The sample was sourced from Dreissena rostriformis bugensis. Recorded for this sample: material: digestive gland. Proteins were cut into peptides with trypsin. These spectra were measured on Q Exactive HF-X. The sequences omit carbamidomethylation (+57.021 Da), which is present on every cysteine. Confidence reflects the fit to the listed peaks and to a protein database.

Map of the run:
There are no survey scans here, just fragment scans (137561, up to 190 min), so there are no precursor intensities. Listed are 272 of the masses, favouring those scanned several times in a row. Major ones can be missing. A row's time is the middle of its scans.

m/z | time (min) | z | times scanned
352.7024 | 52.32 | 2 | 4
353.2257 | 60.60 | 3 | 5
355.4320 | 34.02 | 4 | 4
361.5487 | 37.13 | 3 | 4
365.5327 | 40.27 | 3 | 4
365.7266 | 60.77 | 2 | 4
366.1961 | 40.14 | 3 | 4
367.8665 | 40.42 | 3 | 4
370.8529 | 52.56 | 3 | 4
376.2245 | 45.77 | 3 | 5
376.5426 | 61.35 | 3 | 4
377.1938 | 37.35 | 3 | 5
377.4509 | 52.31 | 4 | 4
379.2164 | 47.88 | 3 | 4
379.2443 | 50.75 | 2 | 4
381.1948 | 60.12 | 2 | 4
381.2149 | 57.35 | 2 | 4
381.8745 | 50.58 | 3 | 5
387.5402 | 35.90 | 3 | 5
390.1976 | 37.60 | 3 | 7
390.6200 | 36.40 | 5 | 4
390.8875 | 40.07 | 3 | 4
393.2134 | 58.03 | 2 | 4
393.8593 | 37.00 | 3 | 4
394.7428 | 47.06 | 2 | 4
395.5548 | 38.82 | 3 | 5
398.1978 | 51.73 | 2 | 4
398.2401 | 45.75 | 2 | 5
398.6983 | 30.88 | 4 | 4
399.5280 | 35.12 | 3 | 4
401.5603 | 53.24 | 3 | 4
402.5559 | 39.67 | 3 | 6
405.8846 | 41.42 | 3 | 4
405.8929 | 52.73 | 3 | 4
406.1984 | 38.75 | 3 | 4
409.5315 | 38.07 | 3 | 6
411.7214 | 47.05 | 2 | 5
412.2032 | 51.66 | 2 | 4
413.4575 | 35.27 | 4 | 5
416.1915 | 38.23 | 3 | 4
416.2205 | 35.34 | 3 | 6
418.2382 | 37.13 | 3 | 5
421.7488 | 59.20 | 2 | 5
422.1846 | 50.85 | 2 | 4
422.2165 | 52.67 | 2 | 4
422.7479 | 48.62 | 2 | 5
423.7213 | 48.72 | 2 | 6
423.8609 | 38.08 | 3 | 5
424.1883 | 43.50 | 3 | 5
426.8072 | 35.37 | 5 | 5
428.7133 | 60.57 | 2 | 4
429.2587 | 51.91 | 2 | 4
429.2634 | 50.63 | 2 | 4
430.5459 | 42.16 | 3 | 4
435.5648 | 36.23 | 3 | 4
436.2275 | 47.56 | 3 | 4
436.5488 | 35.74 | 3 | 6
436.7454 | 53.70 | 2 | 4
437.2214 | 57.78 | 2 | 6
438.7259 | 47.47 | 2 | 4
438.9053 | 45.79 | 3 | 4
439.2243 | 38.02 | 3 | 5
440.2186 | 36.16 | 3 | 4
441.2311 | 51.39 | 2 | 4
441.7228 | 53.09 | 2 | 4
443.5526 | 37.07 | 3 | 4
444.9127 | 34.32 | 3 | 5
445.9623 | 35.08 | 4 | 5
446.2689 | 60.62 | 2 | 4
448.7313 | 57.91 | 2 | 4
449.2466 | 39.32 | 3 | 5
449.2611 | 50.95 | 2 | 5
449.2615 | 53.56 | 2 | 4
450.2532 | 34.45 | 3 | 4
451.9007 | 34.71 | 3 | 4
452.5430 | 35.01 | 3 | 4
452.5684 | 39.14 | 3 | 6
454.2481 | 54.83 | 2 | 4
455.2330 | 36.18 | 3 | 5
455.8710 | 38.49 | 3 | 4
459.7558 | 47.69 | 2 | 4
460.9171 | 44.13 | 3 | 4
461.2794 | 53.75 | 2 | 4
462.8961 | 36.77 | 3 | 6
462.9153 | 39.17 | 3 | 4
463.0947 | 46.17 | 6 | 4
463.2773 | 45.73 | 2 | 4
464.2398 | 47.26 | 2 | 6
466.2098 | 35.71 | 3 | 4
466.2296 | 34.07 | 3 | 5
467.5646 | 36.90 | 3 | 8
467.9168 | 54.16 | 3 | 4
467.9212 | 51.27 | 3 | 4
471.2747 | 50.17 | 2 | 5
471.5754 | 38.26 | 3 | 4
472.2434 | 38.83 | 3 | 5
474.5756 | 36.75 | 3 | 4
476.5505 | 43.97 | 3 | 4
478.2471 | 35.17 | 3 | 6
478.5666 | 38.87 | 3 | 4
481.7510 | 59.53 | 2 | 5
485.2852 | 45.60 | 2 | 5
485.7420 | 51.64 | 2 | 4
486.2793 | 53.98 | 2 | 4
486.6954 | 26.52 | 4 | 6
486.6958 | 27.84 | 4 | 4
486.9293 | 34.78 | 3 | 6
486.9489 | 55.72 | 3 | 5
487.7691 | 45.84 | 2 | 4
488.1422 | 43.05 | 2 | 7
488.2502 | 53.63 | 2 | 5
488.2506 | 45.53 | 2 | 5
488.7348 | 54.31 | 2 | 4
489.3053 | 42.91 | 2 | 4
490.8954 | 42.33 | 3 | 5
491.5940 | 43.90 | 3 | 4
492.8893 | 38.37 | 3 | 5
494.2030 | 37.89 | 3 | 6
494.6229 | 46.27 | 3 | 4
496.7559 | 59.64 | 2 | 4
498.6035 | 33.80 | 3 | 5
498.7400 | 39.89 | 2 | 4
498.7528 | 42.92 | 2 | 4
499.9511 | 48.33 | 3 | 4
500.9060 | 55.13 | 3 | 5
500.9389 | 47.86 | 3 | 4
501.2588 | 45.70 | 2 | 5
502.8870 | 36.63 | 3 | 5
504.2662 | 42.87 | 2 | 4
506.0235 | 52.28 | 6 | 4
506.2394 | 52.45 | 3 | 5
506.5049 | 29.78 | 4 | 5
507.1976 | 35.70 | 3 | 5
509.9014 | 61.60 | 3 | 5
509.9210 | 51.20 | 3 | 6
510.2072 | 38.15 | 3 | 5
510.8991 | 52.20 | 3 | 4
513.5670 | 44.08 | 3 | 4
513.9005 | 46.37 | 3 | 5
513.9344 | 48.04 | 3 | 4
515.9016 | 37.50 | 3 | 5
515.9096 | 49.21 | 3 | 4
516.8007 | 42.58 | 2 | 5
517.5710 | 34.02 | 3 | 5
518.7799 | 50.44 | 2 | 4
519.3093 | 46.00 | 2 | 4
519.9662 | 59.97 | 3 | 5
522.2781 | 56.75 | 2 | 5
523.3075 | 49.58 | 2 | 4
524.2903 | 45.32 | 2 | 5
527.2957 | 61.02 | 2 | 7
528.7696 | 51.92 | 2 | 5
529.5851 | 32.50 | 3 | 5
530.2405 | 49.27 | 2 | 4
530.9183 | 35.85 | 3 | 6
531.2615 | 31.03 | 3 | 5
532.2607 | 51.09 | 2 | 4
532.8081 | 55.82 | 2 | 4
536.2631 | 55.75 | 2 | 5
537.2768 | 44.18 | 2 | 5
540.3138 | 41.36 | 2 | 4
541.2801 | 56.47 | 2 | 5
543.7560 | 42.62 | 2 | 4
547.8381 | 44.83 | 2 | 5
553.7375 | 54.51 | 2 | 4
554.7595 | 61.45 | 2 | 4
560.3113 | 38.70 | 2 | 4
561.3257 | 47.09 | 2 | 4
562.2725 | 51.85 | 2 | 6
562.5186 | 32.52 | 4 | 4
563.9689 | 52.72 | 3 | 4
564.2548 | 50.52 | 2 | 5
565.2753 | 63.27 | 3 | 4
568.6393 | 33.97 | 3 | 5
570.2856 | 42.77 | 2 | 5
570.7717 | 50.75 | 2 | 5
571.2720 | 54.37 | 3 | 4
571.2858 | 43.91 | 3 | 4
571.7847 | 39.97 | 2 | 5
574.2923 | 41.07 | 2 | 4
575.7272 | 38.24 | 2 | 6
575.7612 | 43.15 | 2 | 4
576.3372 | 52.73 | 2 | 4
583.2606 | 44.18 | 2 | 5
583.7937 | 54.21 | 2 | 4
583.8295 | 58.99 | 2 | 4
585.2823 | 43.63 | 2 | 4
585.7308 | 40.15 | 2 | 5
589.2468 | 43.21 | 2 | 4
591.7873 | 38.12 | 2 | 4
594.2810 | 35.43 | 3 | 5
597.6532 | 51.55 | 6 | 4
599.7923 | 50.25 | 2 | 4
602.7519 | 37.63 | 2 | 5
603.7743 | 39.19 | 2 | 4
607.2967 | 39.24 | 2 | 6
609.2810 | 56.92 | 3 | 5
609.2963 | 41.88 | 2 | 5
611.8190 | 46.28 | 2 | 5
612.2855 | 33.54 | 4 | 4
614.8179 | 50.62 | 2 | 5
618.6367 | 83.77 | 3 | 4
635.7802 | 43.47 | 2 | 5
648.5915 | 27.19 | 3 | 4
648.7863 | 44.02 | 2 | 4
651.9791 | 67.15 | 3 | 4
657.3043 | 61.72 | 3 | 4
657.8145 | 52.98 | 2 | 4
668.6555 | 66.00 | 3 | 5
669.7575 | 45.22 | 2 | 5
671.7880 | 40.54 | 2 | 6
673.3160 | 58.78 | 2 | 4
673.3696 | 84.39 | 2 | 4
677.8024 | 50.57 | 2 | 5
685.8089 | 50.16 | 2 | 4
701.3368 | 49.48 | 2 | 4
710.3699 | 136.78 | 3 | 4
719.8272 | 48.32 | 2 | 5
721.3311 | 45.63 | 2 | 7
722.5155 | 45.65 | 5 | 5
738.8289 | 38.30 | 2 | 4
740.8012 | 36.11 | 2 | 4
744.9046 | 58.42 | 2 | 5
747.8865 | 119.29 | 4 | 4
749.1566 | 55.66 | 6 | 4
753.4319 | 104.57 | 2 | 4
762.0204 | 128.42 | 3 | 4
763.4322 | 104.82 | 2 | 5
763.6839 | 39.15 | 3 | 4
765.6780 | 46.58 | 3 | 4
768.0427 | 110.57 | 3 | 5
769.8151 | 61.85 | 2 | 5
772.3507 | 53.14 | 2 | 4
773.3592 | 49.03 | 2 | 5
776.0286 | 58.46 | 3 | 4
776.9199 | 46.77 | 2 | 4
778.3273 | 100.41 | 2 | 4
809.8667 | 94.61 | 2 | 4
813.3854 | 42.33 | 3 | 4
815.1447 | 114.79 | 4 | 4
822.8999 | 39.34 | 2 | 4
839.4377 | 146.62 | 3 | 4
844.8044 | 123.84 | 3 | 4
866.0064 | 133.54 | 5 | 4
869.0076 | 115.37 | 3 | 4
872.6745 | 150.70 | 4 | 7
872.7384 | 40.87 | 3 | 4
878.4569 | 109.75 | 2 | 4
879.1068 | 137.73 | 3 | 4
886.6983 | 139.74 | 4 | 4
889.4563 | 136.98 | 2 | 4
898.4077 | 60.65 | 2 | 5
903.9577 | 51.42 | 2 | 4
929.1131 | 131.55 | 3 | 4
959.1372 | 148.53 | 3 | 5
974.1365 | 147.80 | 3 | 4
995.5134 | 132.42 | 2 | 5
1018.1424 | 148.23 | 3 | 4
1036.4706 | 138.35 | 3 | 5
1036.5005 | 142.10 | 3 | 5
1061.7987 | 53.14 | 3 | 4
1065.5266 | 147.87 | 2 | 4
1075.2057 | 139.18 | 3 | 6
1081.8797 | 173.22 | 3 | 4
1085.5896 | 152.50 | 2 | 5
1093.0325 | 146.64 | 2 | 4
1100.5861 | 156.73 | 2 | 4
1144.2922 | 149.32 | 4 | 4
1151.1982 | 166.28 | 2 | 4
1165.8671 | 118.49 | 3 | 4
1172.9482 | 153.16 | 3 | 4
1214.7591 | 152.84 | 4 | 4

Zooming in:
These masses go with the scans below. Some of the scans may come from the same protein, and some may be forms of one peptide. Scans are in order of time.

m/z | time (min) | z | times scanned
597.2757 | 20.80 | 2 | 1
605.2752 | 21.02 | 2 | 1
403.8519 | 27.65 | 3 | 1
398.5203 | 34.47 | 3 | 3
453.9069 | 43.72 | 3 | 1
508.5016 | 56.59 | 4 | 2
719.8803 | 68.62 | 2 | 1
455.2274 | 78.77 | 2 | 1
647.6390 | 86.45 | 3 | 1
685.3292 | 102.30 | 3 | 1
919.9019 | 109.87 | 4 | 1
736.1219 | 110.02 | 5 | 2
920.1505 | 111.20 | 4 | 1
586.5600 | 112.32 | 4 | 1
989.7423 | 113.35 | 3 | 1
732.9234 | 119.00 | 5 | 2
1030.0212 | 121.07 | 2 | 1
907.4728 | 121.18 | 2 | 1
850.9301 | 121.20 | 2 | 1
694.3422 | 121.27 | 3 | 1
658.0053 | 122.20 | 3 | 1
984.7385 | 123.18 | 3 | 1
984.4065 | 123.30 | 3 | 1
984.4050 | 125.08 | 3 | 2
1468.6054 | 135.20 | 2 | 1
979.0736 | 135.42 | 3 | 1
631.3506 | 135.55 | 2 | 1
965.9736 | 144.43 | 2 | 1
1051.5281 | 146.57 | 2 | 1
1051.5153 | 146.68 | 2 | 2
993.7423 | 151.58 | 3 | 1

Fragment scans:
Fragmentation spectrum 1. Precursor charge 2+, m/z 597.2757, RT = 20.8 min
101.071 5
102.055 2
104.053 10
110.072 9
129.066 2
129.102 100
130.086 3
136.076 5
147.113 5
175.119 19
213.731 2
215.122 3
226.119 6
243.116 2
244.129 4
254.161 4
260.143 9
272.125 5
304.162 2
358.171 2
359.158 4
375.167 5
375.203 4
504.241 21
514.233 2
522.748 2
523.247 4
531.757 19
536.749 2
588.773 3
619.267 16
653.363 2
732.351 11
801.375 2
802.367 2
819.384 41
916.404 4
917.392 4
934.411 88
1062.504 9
Explained peaks: imm E (102.055), imm M (104.053), y1 (175.119), b2-NH3 (243.116), int(KD) (244.129), b2 (260.143), y2 (304.162), y3-NH3 (358.171), b3 (375.167), y3 (375.203), y4 (504.241), y9-H2O 2+ (522.748), y9-NH3 2+ (523.247), y9 2+ (531.757), y5 (619.267), y6 (732.351), y7-H2O (801.375), y7 (819.384), y8-H2O (916.404), y8-NH3 (917.392), y8 (934.411), y9 (1062.504)
Interpretation: MKDSLDEAER
Confidence in the match: 99%

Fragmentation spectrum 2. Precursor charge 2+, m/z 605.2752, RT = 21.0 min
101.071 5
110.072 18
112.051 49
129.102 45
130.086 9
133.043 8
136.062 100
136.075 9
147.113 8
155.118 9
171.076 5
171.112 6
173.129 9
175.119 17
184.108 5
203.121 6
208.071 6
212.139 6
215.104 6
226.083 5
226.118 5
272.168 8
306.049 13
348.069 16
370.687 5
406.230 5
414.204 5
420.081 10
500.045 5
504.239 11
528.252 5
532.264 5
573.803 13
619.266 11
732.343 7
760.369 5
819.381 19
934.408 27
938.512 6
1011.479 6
Relative to scan 1, the neutral mass is about 16.00 Da heavier. The peaks in common include scan 1's y1, y4, y5, y6, y7 and y8.
Explained peaks: y1 (175.119), b2-CH4SO (212.139), y4 (504.239), y5 (619.266), y6 (732.343), y7 (819.381), y8 (934.408)
Interpretation: M(ox)KDSLDEAER
Confidence in the match: 99%

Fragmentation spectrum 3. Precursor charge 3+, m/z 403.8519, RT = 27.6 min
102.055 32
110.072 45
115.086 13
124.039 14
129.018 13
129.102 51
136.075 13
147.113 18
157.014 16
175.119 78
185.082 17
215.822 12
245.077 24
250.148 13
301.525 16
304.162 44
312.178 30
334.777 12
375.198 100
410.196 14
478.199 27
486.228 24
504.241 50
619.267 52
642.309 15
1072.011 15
Same neutral mass as scan 2, in a different charge state, but 7 min later. Shared peaks include scan 2's y1, y4 and y5.
Explained peaks: imm E (102.055), y1 (175.119), int(DE) (245.077), y2 (304.162), y3 (375.198), y7 2+ (410.196), b4 (478.199), y4-H2O (486.228), y4 (504.241), y5 (619.267), b6-CH4SO (642.309)
Interpretation: M(ox)KDSLDEAER
Confidence in the match: 98%

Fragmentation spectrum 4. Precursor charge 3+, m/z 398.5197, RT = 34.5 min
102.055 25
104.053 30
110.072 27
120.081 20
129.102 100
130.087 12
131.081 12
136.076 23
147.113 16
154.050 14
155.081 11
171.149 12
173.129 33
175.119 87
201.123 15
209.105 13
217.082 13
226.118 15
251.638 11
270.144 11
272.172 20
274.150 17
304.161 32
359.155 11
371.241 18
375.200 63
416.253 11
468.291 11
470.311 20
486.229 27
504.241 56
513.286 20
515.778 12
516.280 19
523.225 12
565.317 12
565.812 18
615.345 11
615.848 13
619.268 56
Same neutral mass as scan 1, in a different charge state, but 14 min later. Shared peaks include scan 1's y1, y2, y3, y4 and y5.
Explained peaks: imm E (102.055), imm M (104.053), y1 (175.119), y2 (304.161), y3 (375.200), y4-H2O (486.229), y4 (504.241), y5 (619.268)
Interpretation: MKDSLDEAER
Confidence in the match: 98%

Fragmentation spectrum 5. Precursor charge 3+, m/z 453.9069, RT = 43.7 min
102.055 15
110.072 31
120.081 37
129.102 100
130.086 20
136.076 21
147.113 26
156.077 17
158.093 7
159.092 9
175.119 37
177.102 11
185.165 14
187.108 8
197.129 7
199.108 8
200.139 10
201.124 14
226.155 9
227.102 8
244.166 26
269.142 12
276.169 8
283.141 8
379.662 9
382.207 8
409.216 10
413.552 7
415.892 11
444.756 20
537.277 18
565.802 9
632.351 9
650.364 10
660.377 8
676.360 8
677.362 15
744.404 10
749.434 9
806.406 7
Explained peaks: imm E (102.055), imm F (120.081), y1-H2O (129.102), y1-NH3 (130.086), y1 (147.113), imm W (159.092), y2-H2O (226.155), y2 (244.166), y10 3+ (415.892), y9-H2O 2+ (565.802), y6 (744.404)
Interpretation: NPEFKGEWKPK
Confidence in the match: 80%
Other candidates: another sequence or form, 20%

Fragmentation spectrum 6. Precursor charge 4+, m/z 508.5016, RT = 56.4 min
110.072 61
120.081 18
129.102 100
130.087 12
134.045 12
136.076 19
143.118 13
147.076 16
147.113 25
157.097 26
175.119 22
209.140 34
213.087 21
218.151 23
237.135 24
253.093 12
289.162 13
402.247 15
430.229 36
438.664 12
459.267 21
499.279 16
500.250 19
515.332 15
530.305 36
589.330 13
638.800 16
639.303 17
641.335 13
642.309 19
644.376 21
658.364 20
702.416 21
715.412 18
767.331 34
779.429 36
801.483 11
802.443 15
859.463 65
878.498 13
Explained peaks: imm H (110.072), y1-H2O (129.102), y1-NH3 (130.087), y1 (147.113), y2 (218.151), y4 (430.229), b10 2+ (638.800), b10 2+ isotope (639.303), y6 (642.309), b6-H2O (767.331)
Interpretation: KPEDWEKPEHIPDPDAK
Confidence in the match: 90%

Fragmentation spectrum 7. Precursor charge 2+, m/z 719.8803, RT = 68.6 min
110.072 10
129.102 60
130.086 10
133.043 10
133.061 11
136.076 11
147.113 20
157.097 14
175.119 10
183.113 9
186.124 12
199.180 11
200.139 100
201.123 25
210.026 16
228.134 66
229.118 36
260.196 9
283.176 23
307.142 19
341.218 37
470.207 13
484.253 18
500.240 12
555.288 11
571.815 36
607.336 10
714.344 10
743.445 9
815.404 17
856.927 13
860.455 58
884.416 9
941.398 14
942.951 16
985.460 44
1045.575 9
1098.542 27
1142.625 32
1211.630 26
Explained peaks: imm H (110.072), y1-H2O (129.102), y1-NH3 (130.086), y1 (147.113), a2 (200.139), b2 (228.134), b3 (341.218), y4 (484.253), y5 (555.288), y8 (884.416), y9 (985.460), y10 (1098.542), y11 (1211.630)
Interpretation: NILITDDVAHAEK
Confidence in the match: 99%

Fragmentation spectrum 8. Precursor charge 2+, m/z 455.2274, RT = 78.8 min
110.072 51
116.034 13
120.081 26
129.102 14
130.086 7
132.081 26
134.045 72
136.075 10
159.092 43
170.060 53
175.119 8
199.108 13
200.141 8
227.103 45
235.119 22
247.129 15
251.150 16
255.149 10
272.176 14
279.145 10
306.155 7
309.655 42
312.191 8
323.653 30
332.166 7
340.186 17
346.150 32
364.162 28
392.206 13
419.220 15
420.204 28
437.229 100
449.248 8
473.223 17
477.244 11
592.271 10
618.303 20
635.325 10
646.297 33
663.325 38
Explained peaks: imm H (110.072), y1-H2O (116.034), y1 (134.045), imm W (159.092), int(PE-CO) (199.108), int(PE) (227.103), int(HP) (235.119), y2 (247.129), int(IH) (251.150), a2 (272.176), b5 2+ (332.166), int(PEI) (340.186), int(HPE-H2O) (346.150), int(HPE) (364.162), b3-H2O (419.220), b3 (437.229), y4 (473.223), int(IHPE) (477.244), y5-H2O (592.271), a5 (635.325), b5 (663.325)
Interpretation: WIHPEID
Confidence in the match: 80%
Other candidates: another sequence or form, 20%

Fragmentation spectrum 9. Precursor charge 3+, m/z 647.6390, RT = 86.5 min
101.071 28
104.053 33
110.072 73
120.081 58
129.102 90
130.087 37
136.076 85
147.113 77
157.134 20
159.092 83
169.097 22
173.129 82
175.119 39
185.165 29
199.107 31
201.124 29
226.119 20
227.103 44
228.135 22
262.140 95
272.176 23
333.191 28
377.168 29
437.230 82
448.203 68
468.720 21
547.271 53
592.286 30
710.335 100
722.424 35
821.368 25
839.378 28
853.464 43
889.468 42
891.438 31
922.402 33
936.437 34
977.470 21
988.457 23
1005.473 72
Explained peaks: imm H (110.072), y1-H2O (129.102), y1-NH3 (130.087), imm Y (136.076), y1 (147.113), imm W (159.092), int(PE-CO) (199.107), int(PE) (227.103), y2 (262.140), a2 (272.176), y3 (377.168), b3 (437.230), y4 (448.203), y8 2+ (468.720), y5 (547.271), y6 (710.335), y14 2+ (821.368), y7 (839.378), b7 (891.438), y8 (936.437), b8-NH3 (988.457), b8 (1005.473)
Interpretation: WIHPEIDNPEYVADDK
Confidence in the match: 99%

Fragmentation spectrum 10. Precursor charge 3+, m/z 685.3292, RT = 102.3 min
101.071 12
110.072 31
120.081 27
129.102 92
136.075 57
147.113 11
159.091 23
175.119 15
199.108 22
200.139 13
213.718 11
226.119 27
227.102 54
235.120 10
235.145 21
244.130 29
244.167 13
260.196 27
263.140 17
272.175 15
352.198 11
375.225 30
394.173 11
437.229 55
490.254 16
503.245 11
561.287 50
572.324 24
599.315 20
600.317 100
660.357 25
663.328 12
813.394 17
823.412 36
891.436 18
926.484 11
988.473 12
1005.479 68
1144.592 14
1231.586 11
Compared with scan 9, this peptide measures about 113.07 Da heavier. Recurring here: that scan's b3, b7 and b8. Shifted by that mass: that scan's y4 to 561.287 (y5 here), y5 to 660.357 (y6 here), y6 to 823.412 (y7 here).
Explained peaks: imm H (110.072), imm Y (136.075), imm W (159.091), int(PE-CO) (199.108), int(PE) (227.102), int(HP) (235.120), int(YV-CO) (235.145), int(DK) (244.130), y2 (260.196), int(YV) (263.140), a2 (272.175), y3 (375.225), b3 (437.229), y4 (490.254), b8 2+ (503.245), y5 (561.287), y6 (660.357), b5 (663.328), y7 (823.412), b7 (891.436), b8 (1005.479), b10 (1231.586)
Interpretation: WIHPEIDNPEYVADDKL
Confidence in the match: 99%

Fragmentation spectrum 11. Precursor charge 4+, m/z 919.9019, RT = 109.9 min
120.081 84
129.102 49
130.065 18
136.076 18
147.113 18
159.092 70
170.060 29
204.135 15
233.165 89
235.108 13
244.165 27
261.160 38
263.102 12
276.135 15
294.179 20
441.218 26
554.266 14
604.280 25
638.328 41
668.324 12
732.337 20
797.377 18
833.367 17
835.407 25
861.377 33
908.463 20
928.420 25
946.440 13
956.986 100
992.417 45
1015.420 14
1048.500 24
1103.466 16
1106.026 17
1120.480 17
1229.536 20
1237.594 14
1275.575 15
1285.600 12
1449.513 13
Explained peaks: imm F (120.081), y1-H2O (129.102), y1 (147.113), imm W (159.092), y2 (244.165), int(PPMID) (554.266), y16 3+ (638.328), y15 2+ (908.463), y16 2+ (956.986), y18-NH3 2+ (1106.026), b12 (1449.513)
Interpretation: KPDDWDDEM(ox)DGEWEPPMIDNPEFKGEWKPK
Confidence in the match: 60%
Other candidates: another sequence or form, 40%

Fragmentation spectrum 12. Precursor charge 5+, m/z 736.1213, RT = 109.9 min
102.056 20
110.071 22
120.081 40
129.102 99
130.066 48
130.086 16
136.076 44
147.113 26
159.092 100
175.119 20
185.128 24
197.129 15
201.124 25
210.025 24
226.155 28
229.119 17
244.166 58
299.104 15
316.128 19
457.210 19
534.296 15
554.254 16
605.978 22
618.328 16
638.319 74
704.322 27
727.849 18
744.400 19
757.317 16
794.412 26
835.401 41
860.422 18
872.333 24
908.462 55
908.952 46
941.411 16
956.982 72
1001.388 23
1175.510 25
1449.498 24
Explained peaks: imm E (102.056), imm F (120.081), y1-H2O (129.102), y1-NH3 (130.086), y1 (147.113), imm W (159.092), int(ID-CO) (201.124), b2 (226.155), int(ID) (229.119), y2 (244.166), int(EW) (316.128), int(PMID) (457.210), y15 3+ (605.978), y16 3+ (638.319), y6 (744.400), b6 (757.317), y13 2+ (794.412), b7 (872.333), y15 2+ (908.462), y16 2+ (956.982), b8 (1001.388), b12 (1449.498)
Interpretation: KPDDWDDEM(ox)DGEWEPPMIDNPEFKGEWKPK
Confidence in the match: 90%

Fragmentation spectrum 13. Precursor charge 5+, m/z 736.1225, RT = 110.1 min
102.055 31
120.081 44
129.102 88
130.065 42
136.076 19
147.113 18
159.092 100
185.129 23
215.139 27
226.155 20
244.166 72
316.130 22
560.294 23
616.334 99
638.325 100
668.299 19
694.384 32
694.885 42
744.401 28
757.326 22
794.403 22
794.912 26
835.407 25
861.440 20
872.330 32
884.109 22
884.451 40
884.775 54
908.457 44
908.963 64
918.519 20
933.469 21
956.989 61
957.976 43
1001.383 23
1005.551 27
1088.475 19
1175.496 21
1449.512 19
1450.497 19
The same precursor as scan 12 and at about the same time. The peaks in common include scan 12's b12, y1, y2, y6, y13 2+, y15 2+, y16 2+ and y16 3+.
Explained peaks: imm E (102.055), imm F (120.081), y1-H2O (129.102), y1 (147.113), imm W (159.092), b2 (226.155), y2 (244.166), int(EW) (316.130), y16 3+ (638.325), y6 (744.401), y13 2+ (794.403), b7 (872.330), y15 2+ (908.457), y15 2+ isotope (908.963), y16 2+ (956.989), b8 (1001.383), b12 (1449.512)
Interpretation: KPDDWDDEM(ox)DGEWEPPMIDNPEFKGEWKPK
Confidence in the match: 90%

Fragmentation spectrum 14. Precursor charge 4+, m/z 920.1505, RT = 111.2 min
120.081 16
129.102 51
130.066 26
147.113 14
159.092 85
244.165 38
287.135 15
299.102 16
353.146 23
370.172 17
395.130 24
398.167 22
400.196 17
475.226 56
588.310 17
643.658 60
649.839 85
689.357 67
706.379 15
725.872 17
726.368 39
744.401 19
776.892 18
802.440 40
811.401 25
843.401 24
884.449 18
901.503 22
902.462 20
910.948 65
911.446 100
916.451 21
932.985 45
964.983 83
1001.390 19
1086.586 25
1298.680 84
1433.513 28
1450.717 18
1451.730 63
Explained peaks: imm F (120.081), y1-H2O (129.102), y1 (147.113), imm W (159.092), y2 (244.165), y16 3+ (643.658), y6 (744.401), y15-CH4SO 2+ (884.449), y15 2+ (916.451), y16-CH4SO 2+ (932.985), y16 2+ (964.983), b8 (1001.390), b12 (1433.513)
Interpretation: KPDDWDDEMDGEWEPPM(ox)IDNPEFKGEWKPK with an M+1 precursor
Confidence in the match: 45%
Other candidates: KPDDWDDEMDGEWEPPMIDNP(ox)EFKGEWKPK with an M+1 precursor, 5%; KPDDWDDEMDGEWEPP(ox)MIDNPEFKGEWKPK with an M+1 precursor, 5%; another sequence or form, 45%
Localization is not certain.

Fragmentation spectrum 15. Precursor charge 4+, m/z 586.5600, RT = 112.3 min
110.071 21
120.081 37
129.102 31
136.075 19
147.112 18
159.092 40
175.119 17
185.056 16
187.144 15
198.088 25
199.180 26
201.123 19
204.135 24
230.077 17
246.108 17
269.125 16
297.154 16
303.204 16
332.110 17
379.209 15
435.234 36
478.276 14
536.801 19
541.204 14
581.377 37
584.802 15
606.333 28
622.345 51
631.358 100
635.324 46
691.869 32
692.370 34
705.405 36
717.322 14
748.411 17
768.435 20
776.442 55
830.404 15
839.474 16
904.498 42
Explained peaks: imm H (110.071), imm F (120.081), y1-H2O (129.102), y1 (147.112), y2 (204.135), b3 (246.108), y3 (303.204), int(TDD) (332.110), int(VAHA) (379.209), y11 2+ (584.802), y12 2+ (635.324), y13 2+ (691.869), y13 2+ isotope (692.370), b7-H2O (717.322), y14 2+ (748.411), y7 (768.435), b8-H2O (830.404), y8 (839.474)
Interpretation: SGTIFDNILITDDVAHAEKVGK
Confidence in the match: 90%

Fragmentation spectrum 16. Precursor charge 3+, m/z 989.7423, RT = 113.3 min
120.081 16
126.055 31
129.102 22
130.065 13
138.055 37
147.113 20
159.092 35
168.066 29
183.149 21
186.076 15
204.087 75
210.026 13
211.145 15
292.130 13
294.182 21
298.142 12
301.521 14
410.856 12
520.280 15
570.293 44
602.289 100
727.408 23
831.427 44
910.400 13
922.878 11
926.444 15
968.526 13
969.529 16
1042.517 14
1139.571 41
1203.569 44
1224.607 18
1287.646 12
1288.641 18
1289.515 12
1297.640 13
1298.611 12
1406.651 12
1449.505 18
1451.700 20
Against scan 12, the neutral mass is about 709.37 Da lighter. Shared peaks include that scan's b12 and y1. Moved by the same mass, divided by the ion's charge: that scan's y16 2+ to 602.289 (y10 2+ here).
Explained peaks: imm F (120.081), y1-H2O (129.102), y1 (147.113), imm W (159.092), y2 (294.182), y4 (520.280), y10-CH4SO 2+ (570.293), y10 2+ (602.289), y15 2+ (910.400), y9-CH4SO (1042.517), y10-CH4SO (1139.571), y10 (1203.569), b12 (1449.505)
Interpretation: KPDDWDDEM(ox)DGEWEPPM(ox)IDNPEFK
Confidence in the match: 90%

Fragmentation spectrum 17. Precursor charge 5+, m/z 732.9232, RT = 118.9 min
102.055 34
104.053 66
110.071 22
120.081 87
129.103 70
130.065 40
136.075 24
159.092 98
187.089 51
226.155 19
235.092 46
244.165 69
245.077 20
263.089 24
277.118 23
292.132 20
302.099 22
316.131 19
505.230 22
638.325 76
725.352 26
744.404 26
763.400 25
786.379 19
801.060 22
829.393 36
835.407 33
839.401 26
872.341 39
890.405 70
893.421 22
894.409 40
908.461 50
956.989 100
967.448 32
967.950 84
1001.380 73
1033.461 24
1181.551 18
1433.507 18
Compared with scan 12, this peptide measures about 15.99 Da lighter. Recurring here: scan 12's b2, b7, b8, y2, y6, y15 2+, y16 2+ and y16 3+. Moved by the same mass: scan 12's b12 to 1433.507.
Explained peaks: imm E (102.055), imm M (104.053), imm F (120.081), y1-H2O (129.103), imm W (159.092), b2 (226.155), y2 (244.165), int(DE) (245.077), int(EF) (277.118), int(DGE) (302.099), int(EW) (316.131), y16 3+ (638.325), y6 (744.404), y19 3+ (786.379), b7 (872.341), y15 2+ (908.461), y16 2+ (956.989), b8 (1001.380), b12 (1433.507)
Interpretation: KPDDWDDEMDGEWEPPMIDNPEFKGEWKPK
Confidence in the match: 90%

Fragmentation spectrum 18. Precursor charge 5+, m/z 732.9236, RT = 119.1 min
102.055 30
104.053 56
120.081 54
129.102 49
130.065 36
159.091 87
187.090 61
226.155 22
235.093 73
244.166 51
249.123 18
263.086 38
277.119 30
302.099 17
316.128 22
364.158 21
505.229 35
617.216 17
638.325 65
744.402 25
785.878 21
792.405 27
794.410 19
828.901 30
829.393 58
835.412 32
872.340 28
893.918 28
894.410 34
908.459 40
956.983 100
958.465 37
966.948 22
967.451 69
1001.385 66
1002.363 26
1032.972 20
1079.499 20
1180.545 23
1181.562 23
Same precursor as scan 17 and at about the same time. Shared peaks include that scan's b2, b7, b8, y2, y6, y15 2+, y16 2+ and y16 3+.
Explained peaks: imm E (102.055), imm M (104.053), imm F (120.081), y1-H2O (129.102), imm W (159.091), b2 (226.155), y2 (244.166), int(EF-CO) (249.123), int(EF) (277.119), int(DGE) (302.099), int(EW) (316.128), y16 3+ (638.325), y6 (744.402), y13 2+ (794.410), b7 (872.340), y15 2+ (908.459), y16 2+ (956.983), b8 (1001.385)
Interpretation: KPDDWDDEMDGEWEPPMIDNPEFKGEWKPK
Confidence in the match: 90%

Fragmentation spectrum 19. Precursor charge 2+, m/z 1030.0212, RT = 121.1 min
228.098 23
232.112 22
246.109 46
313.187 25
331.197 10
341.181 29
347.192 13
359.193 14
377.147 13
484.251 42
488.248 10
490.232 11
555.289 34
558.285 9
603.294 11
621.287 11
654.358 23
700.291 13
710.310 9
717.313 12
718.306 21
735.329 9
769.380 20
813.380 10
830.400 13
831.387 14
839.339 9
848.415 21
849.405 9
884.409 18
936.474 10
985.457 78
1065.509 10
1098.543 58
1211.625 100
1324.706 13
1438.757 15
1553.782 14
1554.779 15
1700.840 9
Compared with scan 15, the neutral mass is about 284.18 Da lighter. Recurring here: scan 15's b3. Shifted by that mass: scan 15's y7 to 484.251 (y4 here), y8 to 555.289 (y5 here).
Explained peaks: b3-H2O (228.098), b3 (246.109), a4 (331.197), b4-H2O (341.181), y3 (347.192), b4 (359.193), int(FDN) (377.147), y4 (484.251), b5-H2O (488.248), int(IFDN) (490.232), y5 (555.289), b6 (621.287), y6 (654.358), b7-H2O (717.313), b7-NH3 (718.306), b7 (735.329), y7 (769.380), b8-H2O (830.400), b8-NH3 (831.387), b8 (848.415), y8 (884.409), y9 (985.457), y10 (1098.543), y11 (1211.625), y12 (1324.706), y13 (1438.757), y14 (1553.782), y14 isotope (1554.779), y15 (1700.840)
Interpretation: SGTIFDNILITDDVAHAEK
Confidence in the match: 99%

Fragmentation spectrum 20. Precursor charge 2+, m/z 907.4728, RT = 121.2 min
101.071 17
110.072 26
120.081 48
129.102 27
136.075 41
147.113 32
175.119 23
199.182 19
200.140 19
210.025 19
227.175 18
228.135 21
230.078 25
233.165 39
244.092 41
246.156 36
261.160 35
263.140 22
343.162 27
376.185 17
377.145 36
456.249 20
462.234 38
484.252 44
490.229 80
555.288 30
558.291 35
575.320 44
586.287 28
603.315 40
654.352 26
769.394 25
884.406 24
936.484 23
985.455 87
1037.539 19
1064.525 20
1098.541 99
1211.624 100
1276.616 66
Relative to scan 19, the neutral mass is about 245.10 Da lighter. Recurring here: scan 19's y4, y5, y6, y8, y9, y10 and y11. Moved by the same mass: that scan's b6 to 376.185 (b3 here), b7 to 490.229 (b4 here), b8 to 603.315 (b5 here).
Explained peaks: imm H (110.072), imm F (120.081), y1-H2O (129.102), y1 (147.113), int(IL-CO) (199.182), int(NI-CO) (200.140), int(IL) (227.175), int(NI) (228.135), int(DN) (230.078), a2 (233.165), b2 (261.160), int(DNI) (343.162), b3 (376.185), int(FDN) (377.145), a4 (462.234), y4 (484.252), b4 (490.229), y5 (555.288), a5 (575.320), b5-NH3 (586.287), b5 (603.315), y6 (654.352), y8 (884.406), y9 (985.455), y10 (1098.541), y11 (1211.624)
Interpretation: IFDNILITDDVAHAEK
Confidence in the match: 99%

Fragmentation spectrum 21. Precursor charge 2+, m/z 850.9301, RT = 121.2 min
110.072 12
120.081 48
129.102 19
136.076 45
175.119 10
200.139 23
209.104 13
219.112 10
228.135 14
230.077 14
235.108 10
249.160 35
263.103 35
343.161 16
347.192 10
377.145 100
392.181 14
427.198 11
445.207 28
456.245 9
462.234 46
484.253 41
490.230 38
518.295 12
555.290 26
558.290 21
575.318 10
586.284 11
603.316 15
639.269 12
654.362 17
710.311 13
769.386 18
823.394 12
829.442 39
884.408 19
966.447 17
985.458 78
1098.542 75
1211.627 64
Relative to scan 20, the neutral mass is about 113.09 Da lighter. Recurring here: scan 20's y4, y5, y6, y8, y9, y10 and y11. Shifted by that mass: that scan's b3 to 263.103 (b2 here), b4 to 377.145 (b3 here), b5 to 490.230 (b4 here).
Explained peaks: imm H (110.072), imm F (120.081), y1-H2O (129.102), int(NI-CO) (200.139), int(AH) (209.104), int(NI) (228.135), int(DN) (230.077), a2 (235.108), b2 (263.103), int(DNI) (343.161), y3 (347.192), b3 (377.145), int(DNIL) (456.245), a4 (462.234), y4 (484.253), b4 (490.230), y5 (555.290), a5 (575.318), b5-NH3 (586.284), b5 (603.316), y6 (654.362), y7 (769.386), y8 (884.408), y9 (985.458), y10 (1098.542), y11 (1211.627)
Interpretation: FDNILITDDVAHAEK
Confidence in the match: 99%

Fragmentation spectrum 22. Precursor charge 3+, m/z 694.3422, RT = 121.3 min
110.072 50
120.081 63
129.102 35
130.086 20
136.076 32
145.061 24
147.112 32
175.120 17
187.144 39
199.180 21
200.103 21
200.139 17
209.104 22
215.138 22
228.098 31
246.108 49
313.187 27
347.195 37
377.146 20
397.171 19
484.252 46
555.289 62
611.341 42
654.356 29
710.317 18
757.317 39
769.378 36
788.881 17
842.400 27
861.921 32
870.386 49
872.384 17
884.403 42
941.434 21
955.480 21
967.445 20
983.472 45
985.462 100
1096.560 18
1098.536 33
Relative to scan 19, this peptide measures about 21.98 Da heavier. Shared peaks include scan 19's y3, y4, y5, y6, y7, y8, y9 and y10. Shifted by that mass: that scan's b7 to 757.317, b8 to 870.386.
Explained peaks: imm H (110.072), imm F (120.081), y1-H2O (129.102), y1-NH3 (130.086), b2 (145.061), y1 (147.112), int(TI-CO) (187.144), int(AH) (209.104), int(TI) (215.138), b3-H2O (228.098), b3 (246.108), y3 (347.195), y4 (484.252), y5 (555.289), y6 (654.356), b7 (757.317), y7 (769.378), a8 (842.400), y15 2+ (861.921), b8 (870.386), y8 (884.403), a9 (955.480), y9-H2O (967.445), b9 (983.472), y9 (985.462), b10 (1096.560), y10 (1098.536)
Interpretation: SGTIFDNILITDDVAHAEK + a sodium ion in place of a proton (+21.982 Da) (site open)
Confidence in the match: 90%

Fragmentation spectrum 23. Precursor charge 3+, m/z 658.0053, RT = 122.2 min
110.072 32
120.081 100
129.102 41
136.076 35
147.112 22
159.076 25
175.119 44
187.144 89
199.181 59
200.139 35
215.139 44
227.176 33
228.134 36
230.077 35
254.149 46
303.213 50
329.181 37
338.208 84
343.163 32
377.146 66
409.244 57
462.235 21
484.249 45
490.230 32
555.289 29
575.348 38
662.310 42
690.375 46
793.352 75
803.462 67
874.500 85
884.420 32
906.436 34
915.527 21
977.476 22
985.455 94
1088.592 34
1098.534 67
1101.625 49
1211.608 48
Against scan 19, the neutral mass is about 87.03 Da lighter. Shared peaks include that scan's y4, y5, y8, y9, y10 and y11. Moved by the same mass: scan 19's b3 to 159.076 (b2 here).
Explained peaks: imm H (110.072), imm F (120.081), y1-H2O (129.102), y1 (147.112), b2 (159.076), b3-H2O (254.149), y3-H2O (329.181), int(DNI) (343.163), int(FDN) (377.146), y4 (484.249), int(IFDN) (490.230), y5 (555.289), y8 (884.420), y9 (985.455), b10 (1088.592), y10 (1098.534), y11 (1211.608)
Interpretation: GTIFDNILITDDVAHAEK
Confidence in the match: 90%

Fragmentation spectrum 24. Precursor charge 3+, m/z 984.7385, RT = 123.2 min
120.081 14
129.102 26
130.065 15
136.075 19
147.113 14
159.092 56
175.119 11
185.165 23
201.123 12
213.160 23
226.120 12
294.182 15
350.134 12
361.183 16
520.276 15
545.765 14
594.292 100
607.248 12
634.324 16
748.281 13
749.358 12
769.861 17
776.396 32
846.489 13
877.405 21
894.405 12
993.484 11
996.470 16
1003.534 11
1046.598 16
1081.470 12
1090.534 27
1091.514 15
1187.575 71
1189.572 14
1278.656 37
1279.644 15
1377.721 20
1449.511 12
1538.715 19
Explained peaks: imm F (120.081), y1-H2O (129.102), y1 (147.113), imm W (159.092), y2 (294.182), y4 (520.276), y9 2+ (545.765), y10 2+ (594.292), y5 (634.324), y8 (993.484), y9 (1090.534), y10 (1187.575), b12 (1449.511)
Interpretation: KPDDWDDEM(ox)DGEWEPPMIDNPEFK with an M+1 precursor
Confidence in the match: 75%
Other candidates: KP(ox)DDWDDEMDGEWEPPMIDNPEFK with an M+1 precursor, 10%; KPDDW(ox)DDEMDGEWEPPMIDNPEFK with an M+1 precursor, 5%
Localization is not certain.

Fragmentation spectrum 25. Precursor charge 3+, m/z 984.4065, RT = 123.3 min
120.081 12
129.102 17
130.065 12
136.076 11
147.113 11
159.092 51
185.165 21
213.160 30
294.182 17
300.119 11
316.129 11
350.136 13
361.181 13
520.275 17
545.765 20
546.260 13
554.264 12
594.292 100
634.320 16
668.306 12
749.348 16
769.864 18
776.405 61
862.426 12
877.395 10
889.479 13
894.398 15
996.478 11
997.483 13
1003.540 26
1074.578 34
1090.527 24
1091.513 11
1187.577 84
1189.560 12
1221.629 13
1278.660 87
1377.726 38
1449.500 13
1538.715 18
Against scan 16, this peptide measures about 16.01 Da lighter. Shared peaks include scan 16's b12, y1, y2 and y4. Moved by the same mass, divided by the ion's charge: scan 16's y10 to 1187.577, y10 2+ to 594.292.
Explained peaks: imm F (120.081), y1-H2O (129.102), y1 (147.113), imm W (159.092), y2 (294.182), int(EW) (316.129), y4 (520.275), y9 2+ (545.765), int(PPMID) (554.264), y10 2+ (594.292), y5 (634.320), int(PPMIDN) (668.306), y6 (749.348), y7 (862.426), y9 (1090.527), y10 (1187.577), b12 (1449.500)
Interpretation: KPDDWDDEM(ox)DGEWEPPMIDNPEFK
Confidence in the match: 90%

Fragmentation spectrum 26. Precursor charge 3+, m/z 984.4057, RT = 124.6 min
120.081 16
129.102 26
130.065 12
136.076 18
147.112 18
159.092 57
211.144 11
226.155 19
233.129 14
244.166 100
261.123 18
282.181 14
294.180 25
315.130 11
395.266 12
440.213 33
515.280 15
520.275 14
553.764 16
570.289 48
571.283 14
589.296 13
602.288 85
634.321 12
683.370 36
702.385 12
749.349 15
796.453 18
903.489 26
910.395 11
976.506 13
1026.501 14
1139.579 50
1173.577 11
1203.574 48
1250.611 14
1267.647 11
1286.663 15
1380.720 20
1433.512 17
Same precursor as scan 25. A modification may sit on another residue here, which would move the fragments between the two sites. Recurring here: that scan's y1, y2, y4, y5 and y6.
Explained peaks: imm F (120.081), y1-H2O (129.102), y1 (147.112), imm W (159.092), b2 (226.155), y2 (294.180), int(IDNP) (440.213), y4 (520.275), y9 2+ (553.764), y10-CH4SO 2+ (570.289), y10 2+ (602.288), y5 (634.321), y6 (749.349), y15 2+ (910.395), y10-CH4SO (1139.579), y10 (1203.574), b12 (1433.512)
Interpretation: KPDDWDDEMDGEWEPPM(ox)IDNPEFK
Confidence in the match: 90%

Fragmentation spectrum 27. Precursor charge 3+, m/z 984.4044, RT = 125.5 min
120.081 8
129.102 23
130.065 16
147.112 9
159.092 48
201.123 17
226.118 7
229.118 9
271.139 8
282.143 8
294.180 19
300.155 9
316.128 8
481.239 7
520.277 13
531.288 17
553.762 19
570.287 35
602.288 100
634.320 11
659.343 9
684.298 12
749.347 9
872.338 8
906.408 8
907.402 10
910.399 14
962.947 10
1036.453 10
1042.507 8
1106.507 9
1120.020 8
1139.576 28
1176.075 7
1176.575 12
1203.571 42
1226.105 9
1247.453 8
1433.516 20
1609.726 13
Same precursor as scan 26. Shared peaks include scan 26's y2, y4, y5, y6, y9 2+, y10, y10 2+ and y15 2+.
Explained peaks: imm F (120.081), y1-H2O (129.102), y1 (147.112), imm W (159.092), int(ID-CO) (201.123), int(ID) (229.118), y2 (294.180), int(EW) (316.128), y4 (520.277), y9 2+ (553.762), y10-CH4SO 2+ (570.287), y10 2+ (602.288), y5 (634.320), int(PPM(ox)IDN) (684.298), y6 (749.347), b7 (872.338), y15 2+ (910.399), y9 (1106.507), y10-CH4SO (1139.576), y10 (1203.571), b10 (1247.453), b12 (1433.516)
Interpretation: KPDDWDDEMDGEWEPPM(ox)IDNPEFK
Confidence in the match: 90%

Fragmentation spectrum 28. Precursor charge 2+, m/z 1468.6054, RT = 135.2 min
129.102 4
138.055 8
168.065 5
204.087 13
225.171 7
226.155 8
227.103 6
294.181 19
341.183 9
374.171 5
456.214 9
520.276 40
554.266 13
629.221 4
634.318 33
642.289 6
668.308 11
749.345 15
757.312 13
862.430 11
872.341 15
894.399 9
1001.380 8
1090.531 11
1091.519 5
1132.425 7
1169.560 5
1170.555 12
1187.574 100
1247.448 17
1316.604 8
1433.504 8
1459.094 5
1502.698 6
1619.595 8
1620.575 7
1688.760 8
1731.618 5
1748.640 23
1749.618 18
Explained peaks: y1-H2O (129.102), b2 (226.155), int(EP) (227.103), y2 (294.181), b3 (341.183), int(PEF) (374.171), y4 (520.276), int(PPMID) (554.266), int(PDDWD) (629.221), y5 (634.318), b5 (642.289), int(PPMIDN) (668.308), y6 (749.345), b6 (757.312), y7 (862.430), b7 (872.341), b8 (1001.380), y9 (1090.531), b9 (1132.425), y10-H2O (1169.560), y10-NH3 (1170.555), y10 (1187.574), b10 (1247.448), b12 (1433.504), precursor-H2O 2+ (1459.094), y12 (1502.698), b13 (1619.595), y14 (1688.760), b14-NH3 (1731.618), b14 (1748.640)
Interpretation: KPDDWDDEMDGEWEPPMIDNPEFK with an M+1 precursor
Confidence in the match: 99%

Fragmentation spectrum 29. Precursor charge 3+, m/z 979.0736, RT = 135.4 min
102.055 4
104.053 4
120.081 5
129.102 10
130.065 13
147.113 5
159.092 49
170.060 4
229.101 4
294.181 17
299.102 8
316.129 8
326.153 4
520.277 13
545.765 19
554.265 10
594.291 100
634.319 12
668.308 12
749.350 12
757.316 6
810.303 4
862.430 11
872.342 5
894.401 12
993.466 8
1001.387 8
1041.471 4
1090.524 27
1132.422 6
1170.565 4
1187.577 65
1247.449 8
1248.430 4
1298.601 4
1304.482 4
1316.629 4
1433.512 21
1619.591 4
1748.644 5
Relative to scan 27, this peptide measures about 15.99 Da lighter. Recurring here: scan 27's b7, b10, b12, y1, y2, y4, y5 and y6. Shifted by that mass, divided by the ion's charge: that scan's y9 to 1090.524, y9 2+ to 545.765, y10 to 1187.577, y10 2+ to 594.291.
Explained peaks: imm E (102.055), imm M (104.053), imm F (120.081), y1-H2O (129.102), y1 (147.113), imm W (159.092), int(PM) (229.101), y2 (294.181), int(EW) (316.129), int(PPM) (326.153), y4 (520.277), y9 2+ (545.765), int(PPMID) (554.265), y10 2+ (594.291), y5 (634.319), int(PPMIDN) (668.308), y6 (749.350), b6 (757.316), b13 2+ (810.303), y7 (862.430), b7 (872.342), y8 (993.466), b8 (1001.387), y9 (1090.524), b9 (1132.422), y10 (1187.577), b10 (1247.449), y11-H2O (1298.601), b11 (1304.482), y11 (1316.629), b12 (1433.512), b13 (1619.591), b14 (1748.644)
Interpretation: KPDDWDDEMDGEWEPPMIDNPEFK
Confidence in the match: 99%

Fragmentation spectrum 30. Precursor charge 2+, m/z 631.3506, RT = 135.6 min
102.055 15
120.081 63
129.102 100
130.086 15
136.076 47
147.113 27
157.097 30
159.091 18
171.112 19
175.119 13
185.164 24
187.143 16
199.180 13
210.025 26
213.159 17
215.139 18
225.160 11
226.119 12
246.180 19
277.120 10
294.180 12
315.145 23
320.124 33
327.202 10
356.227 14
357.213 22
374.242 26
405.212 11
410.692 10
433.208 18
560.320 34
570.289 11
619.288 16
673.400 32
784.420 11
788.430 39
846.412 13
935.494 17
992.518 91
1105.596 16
Explained peaks: imm F (120.081), a2 (129.102), y1-NH3 (130.086), y1 (147.113), b2 (157.097), imm W (159.091), int(IG) (171.112), int(VI-CO) (185.164), int(VI) (213.159), y2 (246.180), int(WQ) (315.145), int(GFD) (320.124), b4 (327.202), y3-H2O (356.227), y3-NH3 (357.213), y3 (374.242), int(IGFD) (433.208), y4 (560.320), y5 (673.400), y6 (788.430), y7 (935.494), y8 (992.518), y9 (1105.596)
Interpretation: GVIGFDLWQVK
Confidence in the match: 99%

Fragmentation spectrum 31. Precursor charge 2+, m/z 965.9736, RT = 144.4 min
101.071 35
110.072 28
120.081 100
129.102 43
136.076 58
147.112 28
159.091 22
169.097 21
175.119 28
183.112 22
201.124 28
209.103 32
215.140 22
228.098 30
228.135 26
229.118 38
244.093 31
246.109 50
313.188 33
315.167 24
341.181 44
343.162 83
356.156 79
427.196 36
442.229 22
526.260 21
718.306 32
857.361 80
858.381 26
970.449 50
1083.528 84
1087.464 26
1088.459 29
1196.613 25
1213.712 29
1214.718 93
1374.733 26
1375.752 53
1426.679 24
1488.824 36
Relative to scan 19, the neutral mass is about 128.10 Da lighter. Recurring here: that scan's b3. Shifted by that mass: that scan's y4 to 356.156 (y3 here), y5 to 427.196 (y4 here), y6 to 526.260 (y5 here), y9 to 857.361 (y8 here), y10 to 970.449 (y9 here).
Explained peaks: imm H (110.072), imm F (120.081), int(AH) (209.103), int(TI) (215.140), b3-H2O (228.098), int(NI) (228.135), b3 (246.109), b4-H2O (341.181), int(DNI) (343.162), y3 (356.156), y4 (427.196), y5 (526.260), b7-NH3 (718.306), y8 (857.361), y9 (970.449), y10 (1083.528), y11 (1196.613)
Interpretation: SGTIFDNILITDDVAHAE
Confidence in the match: 90%

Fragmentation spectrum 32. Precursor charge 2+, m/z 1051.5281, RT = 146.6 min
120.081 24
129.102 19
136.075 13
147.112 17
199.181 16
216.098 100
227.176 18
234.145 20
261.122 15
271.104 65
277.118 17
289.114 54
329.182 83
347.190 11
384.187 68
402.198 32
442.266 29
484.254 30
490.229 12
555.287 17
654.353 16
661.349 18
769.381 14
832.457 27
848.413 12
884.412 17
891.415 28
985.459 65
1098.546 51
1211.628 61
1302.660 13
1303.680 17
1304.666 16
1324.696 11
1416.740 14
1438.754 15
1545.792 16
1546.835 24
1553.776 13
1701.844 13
Relative to scan 19, this peptide measures about 43.01 Da heavier. Shared peaks include scan 19's y7, y8, y9, y10, y11, y12, y13 and y14. Moved by the same mass: that scan's b3 to 289.114, b4 to 402.198, b8 to 891.415.
Explained peaks: imm F (120.081), y1-H2O (129.102), y1 (147.112), int(IL-CO) (199.181), int(IL) (227.176), a3 (261.122), b3-H2O (271.104), b3 (289.114), y3-H2O (329.182), y3 (347.190), b4-H2O (384.187), b4 (402.198), y4 (484.254), int(IFDN) (490.229), y5 (555.287), y6 (654.353), y7 (769.381), y8 (884.412), b8 (891.415), y9 (985.459), y10 (1098.546), y11 (1211.628), y12 (1324.696), y13 (1438.754), y14 (1553.776)
Interpretation: (carb)-SGTIFDNILITDDVAHAEK
Confidence in the match: 85%
Other candidates: another sequence or form, 15%

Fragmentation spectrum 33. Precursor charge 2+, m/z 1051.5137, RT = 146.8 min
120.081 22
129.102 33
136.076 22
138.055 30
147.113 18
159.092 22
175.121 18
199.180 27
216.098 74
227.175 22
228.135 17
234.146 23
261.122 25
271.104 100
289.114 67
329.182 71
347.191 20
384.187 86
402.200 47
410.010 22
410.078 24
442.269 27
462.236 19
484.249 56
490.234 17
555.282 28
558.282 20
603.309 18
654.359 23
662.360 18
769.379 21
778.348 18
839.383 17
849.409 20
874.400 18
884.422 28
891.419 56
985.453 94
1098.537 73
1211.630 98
The same precursor as scan 32 and at about the same time. Shared peaks include scan 32's y4, y5, y6, y7, y8, y9, y10 and y11.
Explained peaks: imm F (120.081), y1-H2O (129.102), y1 (147.113), int(IL-CO) (199.180), int(IL) (227.175), int(NI) (228.135), a3 (261.122), b3-H2O (271.104), b3 (289.114), y3-H2O (329.182), y3 (347.191), b4-H2O (384.187), b4 (402.200), y4 (484.249), y5 (555.282), y6 (654.359), y7 (769.379), b7 (778.348), b8-NH3 (874.400), y8 (884.422), b8 (891.419), y9 (985.453), y10 (1098.537), y11 (1211.630)
Interpretation: (carb)-SGTIFDNILITDDVAHAEK
Confidence in the match: 85%
Other candidates: another sequence or form, 15%

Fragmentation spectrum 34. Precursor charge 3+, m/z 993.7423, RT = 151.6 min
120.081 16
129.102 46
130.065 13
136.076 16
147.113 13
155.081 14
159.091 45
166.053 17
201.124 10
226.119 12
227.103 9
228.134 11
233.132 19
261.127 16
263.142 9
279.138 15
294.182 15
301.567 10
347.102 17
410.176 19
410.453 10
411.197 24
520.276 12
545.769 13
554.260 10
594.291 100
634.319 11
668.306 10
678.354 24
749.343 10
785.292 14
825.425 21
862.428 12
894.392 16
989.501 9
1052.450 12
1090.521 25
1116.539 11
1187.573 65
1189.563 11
Explained peaks: -
Interpretation: no peptide assigned

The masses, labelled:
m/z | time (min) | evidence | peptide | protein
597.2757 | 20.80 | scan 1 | MKDSLDEAER | Calreticulin (A0A9D4RI67)
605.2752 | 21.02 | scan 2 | M(ox)KDSLDEAER | Calreticulin (A0A9D4RI67)
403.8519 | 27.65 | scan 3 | M(ox)KDSLDEAER | Calreticulin (A0A9D4RI67)
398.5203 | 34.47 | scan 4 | MKDSLDEAER | Calreticulin (A0A9D4RI67)
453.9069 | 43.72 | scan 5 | NPEFKGEWKPK (uncertain) | Calreticulin (A0A9D4RI67), if the peptide is right
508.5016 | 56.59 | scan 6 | KPEDWEKPEHIPDPDAK | Calreticulin (A0A9D4RI67)
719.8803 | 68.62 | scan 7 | NILITDDVAHAEK | Calreticulin (A0A9D4RI67)
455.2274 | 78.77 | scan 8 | WIHPEID (uncertain) | Calreticulin (A0A9D4RI67), if the peptide is right
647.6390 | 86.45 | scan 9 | WIHPEIDNPEYVADDK | Calreticulin (A0A9D4RI67)
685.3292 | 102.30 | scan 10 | WIHPEIDNPEYVADDKL | Calreticulin (A0A9D4RI67)
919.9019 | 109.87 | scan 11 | KPDDWDDEM(ox)DGEWEPPMIDNPEFKGEWKPK (uncertain) | Calreticulin (A0A9D4RI67), if the peptide is right
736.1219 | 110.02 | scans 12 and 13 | KPDDWDDEM(ox)DGEWEPPMIDNPEFKGEWKPK | Calreticulin (A0A9D4RI67)
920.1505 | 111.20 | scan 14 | KPDDWDDEMDGEWEPPM(ox)IDNPEFKGEWKPK with an M+1 precursor (only a guess) | Calreticulin (A0A9D4RI67), if the peptide is right
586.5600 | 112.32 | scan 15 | SGTIFDNILITDDVAHAEKVGK | Calreticulin (A0A9D4RI67)
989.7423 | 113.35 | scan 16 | KPDDWDDEM(ox)DGEWEPPM(ox)IDNPEFK | Calreticulin (A0A9D4RI67)
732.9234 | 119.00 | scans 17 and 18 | KPDDWDDEMDGEWEPPMIDNPEFKGEWKPK | Calreticulin (A0A9D4RI67)
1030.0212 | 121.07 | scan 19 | SGTIFDNILITDDVAHAEK | Calreticulin (A0A9D4RI67)
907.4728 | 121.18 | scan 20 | IFDNILITDDVAHAEK | Calreticulin (A0A9D4RI67)
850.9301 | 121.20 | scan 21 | FDNILITDDVAHAEK | Calreticulin (A0A9D4RI67)
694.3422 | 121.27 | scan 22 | SGTIFDNILITDDVAHAEK with a sodium ion in place of a proton (+21.982 Da); the site is not settled | Calreticulin (A0A9D4RI67)
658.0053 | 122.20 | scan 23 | GTIFDNILITDDVAHAEK | Calreticulin (A0A9D4RI67)
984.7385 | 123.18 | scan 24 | KPDDWDDEM(ox)DGEWEPPMIDNPEFK with an M+1 precursor (site uncertain) | Calreticulin (A0A9D4RI67)
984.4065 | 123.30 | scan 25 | KPDDWDDEM(ox)DGEWEPPMIDNPEFK | Calreticulin (A0A9D4RI67)
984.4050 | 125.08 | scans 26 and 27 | KPDDWDDEMDGEWEPPM(ox)IDNPEFK | Calreticulin (A0A9D4RI67)
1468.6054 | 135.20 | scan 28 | KPDDWDDEMDGEWEPPMIDNPEFK with an M+1 precursor | Calreticulin (A0A9D4RI67)
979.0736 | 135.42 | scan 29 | KPDDWDDEMDGEWEPPMIDNPEFK | Calreticulin (A0A9D4RI67)
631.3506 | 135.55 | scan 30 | GVIGFDLWQVK | Calreticulin (A0A9D4RI67)
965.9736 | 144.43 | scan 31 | SGTIFDNILITDDVAHAE | Calreticulin (A0A9D4RI67)
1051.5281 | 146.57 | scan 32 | (carb)-SGTIFDNILITDDVAHAEK | Calreticulin (A0A9D4RI67)
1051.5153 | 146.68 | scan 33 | (carb)-SGTIFDNILITDDVAHAEK | Calreticulin (A0A9D4RI67)
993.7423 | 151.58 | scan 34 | unlabelled | -

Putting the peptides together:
- Scans 1, 2, 3, 4, 6, 7, 9, 10, 12, 13, 15, 16, 17, 18, 19, 20, 21, 22, 23, 24, 25, 26, 27, 28, 29, 30, 31, 32 and 33: 14 peptides of Calreticulin (DPMN_030533, A0A9D4RI67, Dreissena polymorpha). These scans cover residues 233-279, 290-306, 313-345 and 358-367 of its 416 residues. Scans 5, 8, 11 and 14 may belong here too.